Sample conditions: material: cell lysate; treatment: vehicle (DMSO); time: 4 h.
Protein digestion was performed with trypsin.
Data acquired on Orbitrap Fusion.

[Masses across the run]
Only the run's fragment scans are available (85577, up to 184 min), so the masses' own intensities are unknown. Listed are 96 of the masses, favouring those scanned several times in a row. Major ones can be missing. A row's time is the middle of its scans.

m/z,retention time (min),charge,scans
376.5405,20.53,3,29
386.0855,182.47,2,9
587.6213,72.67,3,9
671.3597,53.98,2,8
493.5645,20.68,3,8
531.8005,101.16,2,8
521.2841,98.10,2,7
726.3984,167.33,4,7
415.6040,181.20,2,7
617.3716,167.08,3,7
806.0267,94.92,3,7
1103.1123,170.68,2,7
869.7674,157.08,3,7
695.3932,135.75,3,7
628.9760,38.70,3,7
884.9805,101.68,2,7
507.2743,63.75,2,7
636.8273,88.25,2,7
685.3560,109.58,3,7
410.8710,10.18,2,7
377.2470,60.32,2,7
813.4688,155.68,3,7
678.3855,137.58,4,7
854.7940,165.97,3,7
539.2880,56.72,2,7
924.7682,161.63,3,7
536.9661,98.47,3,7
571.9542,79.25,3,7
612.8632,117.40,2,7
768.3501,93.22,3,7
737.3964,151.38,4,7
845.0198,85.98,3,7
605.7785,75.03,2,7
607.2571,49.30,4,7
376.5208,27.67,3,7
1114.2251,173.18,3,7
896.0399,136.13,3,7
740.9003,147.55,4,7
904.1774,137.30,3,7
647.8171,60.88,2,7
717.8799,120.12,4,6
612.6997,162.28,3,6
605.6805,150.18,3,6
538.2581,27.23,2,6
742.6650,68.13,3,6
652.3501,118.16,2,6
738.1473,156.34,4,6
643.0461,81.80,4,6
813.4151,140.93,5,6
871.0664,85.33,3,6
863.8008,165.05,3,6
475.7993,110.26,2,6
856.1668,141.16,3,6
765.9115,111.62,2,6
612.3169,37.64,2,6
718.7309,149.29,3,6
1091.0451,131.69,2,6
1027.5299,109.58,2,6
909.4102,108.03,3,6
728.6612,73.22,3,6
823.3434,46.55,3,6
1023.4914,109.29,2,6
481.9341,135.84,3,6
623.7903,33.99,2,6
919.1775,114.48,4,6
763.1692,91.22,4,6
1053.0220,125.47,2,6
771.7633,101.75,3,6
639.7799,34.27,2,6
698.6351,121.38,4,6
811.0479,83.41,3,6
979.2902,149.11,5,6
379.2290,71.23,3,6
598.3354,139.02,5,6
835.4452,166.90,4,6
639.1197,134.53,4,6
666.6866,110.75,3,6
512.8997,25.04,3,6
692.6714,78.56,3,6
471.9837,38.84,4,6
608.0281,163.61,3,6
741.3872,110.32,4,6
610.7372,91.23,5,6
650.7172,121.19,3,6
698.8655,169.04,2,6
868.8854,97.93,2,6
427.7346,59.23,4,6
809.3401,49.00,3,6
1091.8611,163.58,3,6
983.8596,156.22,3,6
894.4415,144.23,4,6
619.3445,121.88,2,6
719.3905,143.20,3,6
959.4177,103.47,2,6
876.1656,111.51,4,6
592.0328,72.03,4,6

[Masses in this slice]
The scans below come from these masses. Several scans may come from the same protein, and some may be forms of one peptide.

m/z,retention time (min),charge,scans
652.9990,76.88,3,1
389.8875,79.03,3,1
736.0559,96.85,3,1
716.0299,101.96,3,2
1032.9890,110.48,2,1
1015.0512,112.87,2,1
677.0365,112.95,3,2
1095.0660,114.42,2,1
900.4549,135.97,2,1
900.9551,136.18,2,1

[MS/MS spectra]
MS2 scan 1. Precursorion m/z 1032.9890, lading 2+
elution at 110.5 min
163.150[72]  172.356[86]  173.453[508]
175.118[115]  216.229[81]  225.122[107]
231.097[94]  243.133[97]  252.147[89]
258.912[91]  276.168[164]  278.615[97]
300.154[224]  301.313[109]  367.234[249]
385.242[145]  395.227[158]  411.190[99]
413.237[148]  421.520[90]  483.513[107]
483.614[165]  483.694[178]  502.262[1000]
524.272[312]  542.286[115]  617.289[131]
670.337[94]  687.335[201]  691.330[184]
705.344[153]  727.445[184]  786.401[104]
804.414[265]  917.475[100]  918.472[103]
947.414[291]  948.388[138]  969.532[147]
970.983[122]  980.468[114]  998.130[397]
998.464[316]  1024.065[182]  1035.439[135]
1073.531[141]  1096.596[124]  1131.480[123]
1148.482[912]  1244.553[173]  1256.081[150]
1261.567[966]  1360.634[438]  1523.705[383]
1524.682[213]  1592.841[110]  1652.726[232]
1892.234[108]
Peptide candidates:
#1 ELGIEYVINSSNEDPETR, 99%
Protein: Zinc-binding alcohol dehydrogenase family protein (WMQ36_07675, A0ABV1D541, Enterocloster hominis)
Peak identities:
175.12 y1
276.17 y2
502.26 y4
617.29 y5
947.41 y8
1148.48 y10
1261.57 y11
1360.63 y12
1523.71 y13
1652.73 y14
243.13 b2
300.15 b3
413.24 b4
542.29 b5
705.34 b6
804.41 b7
1244.55 y11-17
225.12 b2-18
395.23 b4-18
524.27 b5-18
687.34 b6-18
786.40 b7-18
385.24 a4
231.10 ET internal

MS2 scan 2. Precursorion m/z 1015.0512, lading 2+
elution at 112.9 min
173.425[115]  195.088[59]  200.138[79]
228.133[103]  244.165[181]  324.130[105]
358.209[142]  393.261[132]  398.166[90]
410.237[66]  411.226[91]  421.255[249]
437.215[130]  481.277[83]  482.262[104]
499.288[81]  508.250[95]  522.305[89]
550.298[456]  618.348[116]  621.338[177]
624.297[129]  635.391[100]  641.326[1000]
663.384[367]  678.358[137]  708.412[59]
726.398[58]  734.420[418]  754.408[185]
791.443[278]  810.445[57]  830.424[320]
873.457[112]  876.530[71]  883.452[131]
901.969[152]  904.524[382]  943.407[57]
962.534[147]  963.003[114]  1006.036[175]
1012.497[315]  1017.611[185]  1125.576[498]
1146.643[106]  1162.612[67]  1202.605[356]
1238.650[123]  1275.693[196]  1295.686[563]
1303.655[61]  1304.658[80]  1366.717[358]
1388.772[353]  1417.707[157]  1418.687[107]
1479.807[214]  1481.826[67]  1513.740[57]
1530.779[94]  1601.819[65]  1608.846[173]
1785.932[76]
Peptide candidates:
#1 IIGHELAGIIEEIPADNPK, 99%
Protein: Zinc-binding alcohol dehydrogenase family protein (WMQ36_07675, A0ABV1D541, Enterocloster hominis)
Peak identities:
244.17 y2
358.21 y3
641.33 y6
754.41 y7
883.45 y8
1012.50 y9
1125.58 y10
1238.65 y11
1295.69 y12
1366.72 y13
1479.81 y14
1608.85 y15
873.46 y16^2+
901.97 y17^2+
421.26 b4
550.30 b5
663.38 b6
734.42 b7
791.44 b8
904.52 b9
1017.61 b10
1146.64 b11
1275.69 b12
1388.77 b13
1785.93 b17
624.30 y6-17
393.26 a4
522.31 a5
635.39 a6
876.53 a9
1006.04 precursor-18^2+
195.09 GH internal
324.13 GHE internal
398.17 PADN internal
411.23 EIPA internal
437.22 IGHE internal

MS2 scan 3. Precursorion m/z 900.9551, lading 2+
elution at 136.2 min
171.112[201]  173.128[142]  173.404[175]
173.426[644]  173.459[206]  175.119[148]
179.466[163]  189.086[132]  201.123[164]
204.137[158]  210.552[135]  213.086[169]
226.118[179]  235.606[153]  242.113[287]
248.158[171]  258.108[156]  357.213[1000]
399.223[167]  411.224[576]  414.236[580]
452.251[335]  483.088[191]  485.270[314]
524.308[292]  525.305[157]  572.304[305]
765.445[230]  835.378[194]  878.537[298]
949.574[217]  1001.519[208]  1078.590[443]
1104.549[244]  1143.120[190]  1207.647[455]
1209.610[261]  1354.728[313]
Peptide candidates:
#1 TSAGEFEEAIQLIYTK at M+1, 99%
Protein: Zinc-binding alcohol dehydrogenase family protein (WMQ36_07675, A0ABV1D541, Enterocloster hominis)
Peak identities:
248.16 y2
411.22 y3
524.31 y4
765.45 y6
878.54 y7
949.57 y8
1207.65 y10
1354.73 y11
189.09 b2
242.11 b3-18
258.11 AGE internal

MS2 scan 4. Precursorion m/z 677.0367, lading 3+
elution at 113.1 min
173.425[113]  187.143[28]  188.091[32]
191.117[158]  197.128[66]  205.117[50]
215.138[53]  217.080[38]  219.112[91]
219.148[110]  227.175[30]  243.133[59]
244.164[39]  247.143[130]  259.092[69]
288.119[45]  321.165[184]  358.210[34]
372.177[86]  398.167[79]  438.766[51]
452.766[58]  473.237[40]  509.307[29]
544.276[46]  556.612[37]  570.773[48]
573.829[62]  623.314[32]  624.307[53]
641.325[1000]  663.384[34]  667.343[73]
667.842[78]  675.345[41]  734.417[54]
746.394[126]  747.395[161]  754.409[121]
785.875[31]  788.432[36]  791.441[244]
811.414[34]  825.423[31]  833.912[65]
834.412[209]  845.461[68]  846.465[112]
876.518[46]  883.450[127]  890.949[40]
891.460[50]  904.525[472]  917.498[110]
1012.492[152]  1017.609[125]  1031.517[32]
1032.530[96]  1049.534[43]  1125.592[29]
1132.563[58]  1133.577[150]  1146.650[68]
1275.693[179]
The same neutral mass as scan 2, in a different charge state and at about the same time. Shared peaks include scan 2's b12, y2, y3, y6, y7, y8, y9 and y10.
Peptide candidates:
#1 IIGHELAGIIEEIPADNPK, 99%
Protein: Zinc-binding alcohol dehydrogenase family protein (WMQ36_07675, A0ABV1D541, Enterocloster hominis)
Peak identities:
244.16 y2
358.21 y3
473.24 y4
544.28 y5
641.33 y6
321.17 y6^2+
754.41 y7
883.45 y8
1012.49 y9
1125.59 y10
227.18 b2
663.38 b6
734.42 b7
791.44 b8
904.53 b9
452.77 b9^2+
1017.61 b10
509.31 b10^2+
1146.65 b11
573.83 b11^2+
1275.69 b12
623.31 y6-18
624.31 y6-17
675.35 y13-17^2+
215.14 EL-28 internal
243.13 EL internal
259.09 EE internal
372.18 IEE internal
398.17 PADN internal

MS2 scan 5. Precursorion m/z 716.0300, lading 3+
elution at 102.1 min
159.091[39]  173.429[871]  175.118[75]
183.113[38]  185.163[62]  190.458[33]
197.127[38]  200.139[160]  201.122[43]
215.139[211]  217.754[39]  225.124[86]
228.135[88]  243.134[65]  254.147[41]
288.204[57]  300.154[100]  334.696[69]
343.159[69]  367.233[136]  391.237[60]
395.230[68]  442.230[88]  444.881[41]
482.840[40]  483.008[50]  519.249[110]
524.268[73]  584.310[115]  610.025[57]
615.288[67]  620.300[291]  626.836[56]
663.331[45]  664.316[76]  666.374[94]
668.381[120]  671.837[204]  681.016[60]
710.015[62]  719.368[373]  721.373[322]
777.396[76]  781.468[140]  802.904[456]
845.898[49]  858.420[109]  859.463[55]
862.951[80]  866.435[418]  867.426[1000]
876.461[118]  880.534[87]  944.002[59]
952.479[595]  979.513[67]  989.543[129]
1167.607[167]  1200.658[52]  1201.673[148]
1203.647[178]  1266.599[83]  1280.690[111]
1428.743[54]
Peptide candidates:
#1 ELGIEYVINSREENPVER, 90%
Protein: a variant or close relative of Zinc-binding alcohol dehydrogenase family protein (WMQ36_07675, A0ABV1D541, Enterocloster hominis)
Peak identities:
175.12 y1
671.84 y11^2+
721.37 y12^2+
802.90 y13^2+
867.43 y14^2+
952.48 y16^2+
243.13 b2
300.15 b3
663.33 y11-17^2+
858.42 y14-18^2+
225.12 b2-18
395.23 b4-18
524.27 b5-18
215.14 a2
Another precursor seems to contribute: LGNRVQLVGDDLFVTNTER, charge 3, m/z 716.05; its peaks: y4 519.25, y5 620.30, b6 668.38, y6 719.37, b7 781.47, y7 866.44, b8 880.53, b11 1167.61, y11 1266.60, b12 1280.69

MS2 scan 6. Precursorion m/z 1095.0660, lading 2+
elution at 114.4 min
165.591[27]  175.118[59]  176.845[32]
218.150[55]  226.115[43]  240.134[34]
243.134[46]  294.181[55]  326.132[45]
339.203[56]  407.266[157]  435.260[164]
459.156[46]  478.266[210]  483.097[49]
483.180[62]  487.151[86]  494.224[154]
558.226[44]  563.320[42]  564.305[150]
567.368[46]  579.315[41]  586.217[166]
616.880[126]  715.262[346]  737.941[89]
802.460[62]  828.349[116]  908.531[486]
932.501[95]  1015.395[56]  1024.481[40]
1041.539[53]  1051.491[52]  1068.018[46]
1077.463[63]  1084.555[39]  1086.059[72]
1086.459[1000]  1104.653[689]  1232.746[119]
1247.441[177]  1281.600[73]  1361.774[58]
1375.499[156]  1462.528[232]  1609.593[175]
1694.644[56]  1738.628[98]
Peptide candidates:
#1 [-17.0265]-QVDC[+58.0055]VELEKPVPGPGQALIR, 90%
Protein: Zinc-binding alcohol dehydrogenase family protein (WMQ36_07675, A0ABV1D541, Enterocloster hominis)
Peak identities:
175.12 y1
908.53 y9
1104.65 y11
1232.75 y12
616.88 y12^2+
1361.77 y13
737.94 y14^2+
802.46 y15^2+
932.50 y17^2+
326.13 b3
487.15 b4
586.22 b5
715.26 b6
828.35 b7
1281.60 b11
459.16 a4
558.23 a5
1086.06 precursor-18^2+
243.13 EL internal
294.18 PVP internal

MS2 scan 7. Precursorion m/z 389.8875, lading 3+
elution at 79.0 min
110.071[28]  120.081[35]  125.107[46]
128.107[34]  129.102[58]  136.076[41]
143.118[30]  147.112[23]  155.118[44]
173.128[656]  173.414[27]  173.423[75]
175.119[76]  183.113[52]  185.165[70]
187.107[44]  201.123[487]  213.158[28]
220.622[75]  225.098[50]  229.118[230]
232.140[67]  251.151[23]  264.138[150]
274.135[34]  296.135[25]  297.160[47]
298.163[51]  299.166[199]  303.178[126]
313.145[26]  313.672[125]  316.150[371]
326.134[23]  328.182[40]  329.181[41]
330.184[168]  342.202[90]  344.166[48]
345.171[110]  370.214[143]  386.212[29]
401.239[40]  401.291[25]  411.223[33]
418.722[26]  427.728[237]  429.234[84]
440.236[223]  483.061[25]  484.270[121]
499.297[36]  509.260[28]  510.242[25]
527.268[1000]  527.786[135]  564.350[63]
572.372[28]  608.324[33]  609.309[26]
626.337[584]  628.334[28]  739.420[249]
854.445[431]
Peptide candidates:
#1 LSLDLVSHAGR, 99%
Protein: Zinc-binding alcohol dehydrogenase family protein (WMQ36_07675, A0ABV1D541, Enterocloster hominis)
Peak identities:
175.12 y1
232.14 y2
303.18 y3
440.24 y4
220.62 y4^2+
527.27 y5
264.14 y5^2+
626.34 y6
313.67 y6^2+
739.42 y7
370.21 y7^2+
854.45 y8
427.73 y8^2+
484.27 y9^2+
527.79 y10^2+
201.12 b2
429.23 b4
509.26 y5-18
510.24 y5-17
608.32 y6-18
609.31 y6-17
418.72 y8-18^2+
183.11 b2-18
411.22 b4-18
173.13 a2
401.24 a4
185.17 LV-28 internal
187.11 VS internal
213.16 LV internal
225.10 SH internal
229.12 LD internal
296.14 SHA internal
316.15 SLD internal
342.20 LDL internal
110.07 H immonium

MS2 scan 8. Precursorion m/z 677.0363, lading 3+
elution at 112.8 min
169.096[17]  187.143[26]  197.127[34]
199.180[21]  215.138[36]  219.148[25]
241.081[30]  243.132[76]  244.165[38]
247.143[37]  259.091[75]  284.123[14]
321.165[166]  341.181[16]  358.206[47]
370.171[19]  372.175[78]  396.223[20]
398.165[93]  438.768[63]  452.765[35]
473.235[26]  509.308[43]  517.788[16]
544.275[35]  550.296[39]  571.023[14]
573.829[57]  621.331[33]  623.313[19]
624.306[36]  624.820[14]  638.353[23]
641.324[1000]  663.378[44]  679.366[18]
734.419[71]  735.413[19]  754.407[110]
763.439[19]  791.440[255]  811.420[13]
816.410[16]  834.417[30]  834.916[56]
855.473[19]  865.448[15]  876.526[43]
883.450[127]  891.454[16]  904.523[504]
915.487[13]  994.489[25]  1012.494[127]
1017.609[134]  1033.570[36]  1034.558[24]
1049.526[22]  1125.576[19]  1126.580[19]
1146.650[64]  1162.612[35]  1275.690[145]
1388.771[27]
The same neutral mass as scan 2, in a different charge state and at about the same time. Recurring here: scan 2's b13, y2, y3, y6, y7, y8, y9 and y10.
Peptide candidates:
#1 IIGHELAGIIEEIPADNPK, 99%
Protein: Zinc-binding alcohol dehydrogenase family protein (WMQ36_07675, A0ABV1D541, Enterocloster hominis)
Peak identities:
244.17 y2
358.21 y3
473.24 y4
544.28 y5
641.32 y6
321.17 y6^2+
754.41 y7
883.45 y8
1012.49 y9
1125.58 y10
550.30 b5
663.38 b6
734.42 b7
791.44 b8
396.22 b8^2+
904.52 b9
452.77 b9^2+
1017.61 b10
509.31 b10^2+
1146.65 b11
573.83 b11^2+
1275.69 b12
638.35 b12^2+
1388.77 b13
341.18 y3-17
623.31 y6-18
865.45 y8-18
994.49 y9-18
199.18 a2
763.44 a8
876.53 a9
169.10 PA internal
215.14 EL-28 internal
241.08 EE-18 internal
243.13 EL internal
259.09 EE internal
284.12 PAD internal
372.18 IEE internal
398.17 PADN internal
1126.58 y10 iso1

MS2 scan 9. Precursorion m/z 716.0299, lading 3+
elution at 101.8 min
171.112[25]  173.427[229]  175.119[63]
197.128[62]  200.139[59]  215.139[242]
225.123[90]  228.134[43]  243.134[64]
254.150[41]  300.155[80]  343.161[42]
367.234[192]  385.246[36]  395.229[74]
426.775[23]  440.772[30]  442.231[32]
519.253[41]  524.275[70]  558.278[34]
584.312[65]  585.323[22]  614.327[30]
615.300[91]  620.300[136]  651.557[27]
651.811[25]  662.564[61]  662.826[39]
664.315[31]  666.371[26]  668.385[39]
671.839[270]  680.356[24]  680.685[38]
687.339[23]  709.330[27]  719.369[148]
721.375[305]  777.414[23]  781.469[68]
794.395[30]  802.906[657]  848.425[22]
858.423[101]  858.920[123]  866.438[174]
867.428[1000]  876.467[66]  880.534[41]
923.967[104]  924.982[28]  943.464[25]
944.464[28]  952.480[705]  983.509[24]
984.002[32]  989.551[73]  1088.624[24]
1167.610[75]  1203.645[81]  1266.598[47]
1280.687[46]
The same precursor as scan 5 and at about the same time. The peaks in common include that scan's b2, b3, y1, y11^2+, y12^2+, y13^2+, y14^2+ and y16^2+.
Peptide candidates:
#1 ELGIEYVINSREENPVER, 99%
Protein: a variant or close relative of Zinc-binding alcohol dehydrogenase family protein (WMQ36_07675, A0ABV1D541, Enterocloster hominis)
Peak identities:
175.12 y1
614.33 y5
558.28 y9^2+
615.30 y10^2+
671.84 y11^2+
721.38 y12^2+
802.91 y13^2+
867.43 y14^2+
923.97 y15^2+
952.48 y16^2+
243.13 b2
300.16 b3
794.40 y13-17^2+
858.42 y14-18^2+
858.92 y14-17^2+
225.12 b2-18
395.23 b4-18
524.28 b5-18
687.34 b6-18
215.14 a2
197.13 PV internal
200.14 IN-28 internal
228.13 IN internal
Another precursor seems to contribute: LGNRVQLVGDDLFVTNTER, charge 3, m/z 716.05; its peaks: b2 171.11, y4 519.25, y5 620.30, b6 668.39, y6 719.37, b7 781.47, y7 866.44, b8 880.53, b11 1167.61, y11 1266.60

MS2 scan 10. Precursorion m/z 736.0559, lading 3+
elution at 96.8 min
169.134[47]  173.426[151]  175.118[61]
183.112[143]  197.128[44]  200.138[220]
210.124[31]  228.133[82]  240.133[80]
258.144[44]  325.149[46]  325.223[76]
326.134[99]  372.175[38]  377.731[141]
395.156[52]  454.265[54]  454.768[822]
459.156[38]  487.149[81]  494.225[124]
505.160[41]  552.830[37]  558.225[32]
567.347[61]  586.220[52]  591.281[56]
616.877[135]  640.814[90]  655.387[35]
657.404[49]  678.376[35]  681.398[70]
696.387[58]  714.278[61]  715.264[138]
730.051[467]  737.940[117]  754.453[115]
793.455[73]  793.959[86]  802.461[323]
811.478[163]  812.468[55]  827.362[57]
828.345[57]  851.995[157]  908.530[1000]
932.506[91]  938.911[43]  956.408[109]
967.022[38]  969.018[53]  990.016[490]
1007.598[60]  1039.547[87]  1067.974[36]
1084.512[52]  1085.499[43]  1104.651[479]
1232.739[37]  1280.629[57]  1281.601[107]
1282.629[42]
Compared with scan 6, the neutral mass is about 17.03 Da heavier. The peaks in common include that scan's y1, y9, y11, y12, y12^2+, y14^2+, y15^2+ and y17^2+.
Peptide candidates:
#1 QVDC[+58.0055]VELEKPVPGPGQALIR, 90%
Protein: Zinc-binding alcohol dehydrogenase family protein (WMQ36_07675, A0ABV1D541, Enterocloster hominis)
Peak identities:
175.12 y1
657.40 y6
754.45 y7
377.73 y7^2+
811.48 y8
908.53 y9
454.77 y9^2+
1007.60 y10
1104.65 y11
552.83 y11^2+
1232.74 y12
616.88 y12^2+
681.40 y13^2+
737.94 y14^2+
802.46 y15^2+
852.00 y16^2+
932.51 y17^2+
990.02 y18^2+
1039.55 y19^2+
228.13 b2
793.46 y15-18^2+
210.12 b2-18
325.15 b3-18
326.13 b3-17
487.15 b4-17
586.22 b5-17
714.28 b6-18
715.26 b6-17
827.36 b7-18
828.35 b7-17
956.41 b8-18
591.28 b10-18^2+
1281.60 b11-17
640.81 b11-18^2+
200.14 a2
730.05 precursor-18^3+
169.13 PV-28 internal
197.13 PV internal
240.13 EK-18 internal
258.14 EK internal
325.22 KPV internal
372.18 ELE internal
454.27 EKPV internal
505.16 DC[+58.0055]VE internal
793.96 y15-18^2+ iso1

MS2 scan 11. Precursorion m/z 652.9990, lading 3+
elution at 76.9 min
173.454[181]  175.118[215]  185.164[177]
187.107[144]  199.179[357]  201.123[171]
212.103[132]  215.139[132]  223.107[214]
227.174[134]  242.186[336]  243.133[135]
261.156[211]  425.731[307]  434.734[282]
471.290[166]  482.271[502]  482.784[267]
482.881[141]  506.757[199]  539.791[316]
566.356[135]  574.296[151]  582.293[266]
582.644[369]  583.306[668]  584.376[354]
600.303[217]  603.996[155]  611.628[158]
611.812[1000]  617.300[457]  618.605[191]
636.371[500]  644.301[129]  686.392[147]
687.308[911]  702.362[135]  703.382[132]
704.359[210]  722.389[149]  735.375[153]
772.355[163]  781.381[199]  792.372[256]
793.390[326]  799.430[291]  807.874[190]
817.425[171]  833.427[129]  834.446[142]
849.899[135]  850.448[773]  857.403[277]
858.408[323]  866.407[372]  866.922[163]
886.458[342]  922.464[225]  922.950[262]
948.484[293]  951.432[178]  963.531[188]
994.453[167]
Peptide candidates:
#1 IKTAGIC[+47.9847]GSDIGAFRGTNK, 40%
Protein: Zinc-binding alcohol dehydrogenase family protein (WMQ36_07675, A0ABV1D541, Enterocloster hominis), if the peptide is right
Peak identities:
261.16 y2
722.39 y6
850.45 y8
425.73 y8^2+
963.53 y9
482.27 y9^2+
539.79 y10^2+
583.31 y11^2+
611.81 y12^2+
687.31 y13^2+
772.36 y15^2+
807.87 y16^2+
858.41 y17^2+
922.46 y18^2+
242.19 b2
471.29 b5
584.38 b6
735.38 b7
994.45 b10
833.43 y8-17
574.30 y11-18^2+
849.90 y17-17^2+
566.36 b6-18

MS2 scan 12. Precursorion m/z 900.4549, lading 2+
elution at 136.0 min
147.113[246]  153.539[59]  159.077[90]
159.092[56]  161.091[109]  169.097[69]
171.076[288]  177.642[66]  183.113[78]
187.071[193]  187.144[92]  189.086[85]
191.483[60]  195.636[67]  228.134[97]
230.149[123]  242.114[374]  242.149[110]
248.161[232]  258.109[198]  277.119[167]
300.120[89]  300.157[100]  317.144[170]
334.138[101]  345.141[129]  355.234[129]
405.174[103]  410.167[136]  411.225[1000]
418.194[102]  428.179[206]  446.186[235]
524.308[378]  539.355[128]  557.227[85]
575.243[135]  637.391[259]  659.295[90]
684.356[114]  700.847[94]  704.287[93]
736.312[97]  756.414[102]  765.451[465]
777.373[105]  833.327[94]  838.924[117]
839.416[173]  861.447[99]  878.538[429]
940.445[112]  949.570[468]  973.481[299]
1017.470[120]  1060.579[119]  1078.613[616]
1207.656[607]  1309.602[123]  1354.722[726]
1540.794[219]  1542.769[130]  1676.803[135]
Peptide candidates:
#1 TSAGEFEEAIQLIYTK, 99%
Protein: Zinc-binding alcohol dehydrogenase family protein (WMQ36_07675, A0ABV1D541, Enterocloster hominis)
Peak identities:
147.11 y1
248.16 y2
411.23 y3
524.31 y4
637.39 y5
765.45 y6
878.54 y7
949.57 y8
1078.61 y9
1207.66 y10
1354.72 y11
1540.79 y13
189.09 b2
317.14 b4
446.19 b5
230.15 y2-18
171.08 b2-18
242.11 b3-18
428.18 b5-18
575.24 b6-18
704.29 b7-18
833.33 b8-18
161.09 a2
418.19 a5
159.08 SA internal
187.07 GE internal
242.15 IQ internal
258.11 AGE internal
277.12 EF internal
334.14 GEF internal
345.14 SAGE internal
355.23 IQL internal
405.17 AGEF internal

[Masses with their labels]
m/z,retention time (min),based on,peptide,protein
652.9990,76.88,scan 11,IKTAGIC[+47.9847]GSDIGAFRGTNK (only a guess),"Zinc-binding alcohol dehydrogenase family protein (A0ABV1D541), if the peptide is right"
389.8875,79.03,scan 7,LSLDLVSHAGR,Zinc-binding alcohol dehydrogenase family protein (A0ABV1D541)
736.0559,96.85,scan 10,QVDC[+58.0055]VELEKPVPGPGQALIR,Zinc-binding alcohol dehydrogenase family protein (A0ABV1D541)
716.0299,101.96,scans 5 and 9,ELGIEYVINSREENPVER,a variant or close relative of Zinc-binding alcohol dehydrogenase family protein (A0ABV1D541)
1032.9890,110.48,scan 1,ELGIEYVINSSNEDPETR,Zinc-binding alcohol dehydrogenase family protein (A0ABV1D541)
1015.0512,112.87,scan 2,IIGHELAGIIEEIPADNPK,Zinc-binding alcohol dehydrogenase family protein (A0ABV1D541)
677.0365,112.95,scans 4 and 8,IIGHELAGIIEEIPADNPK,Zinc-binding alcohol dehydrogenase family protein (A0ABV1D541)
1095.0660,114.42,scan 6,[-17.0265]-QVDC[+58.0055]VELEKPVPGPGQALIR,Zinc-binding alcohol dehydrogenase family protein (A0ABV1D541)
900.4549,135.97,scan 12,TSAGEFEEAIQLIYTK,Zinc-binding alcohol dehydrogenase family protein (A0ABV1D541)
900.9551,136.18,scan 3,TSAGEFEEAIQLIYTK at M+1,Zinc-binding alcohol dehydrogenase family protein (A0ABV1D541)

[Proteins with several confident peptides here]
- Scans 1, 2, 3, 4, 5, 6, 7, 8, 9, 10 and 12: 6 peptides of Zinc-binding alcohol dehydrogenase family protein (WMQ36_07675, A0ABV1D541, Enterocloster hominis) or of its close relatives. Scan 11 may belong here too.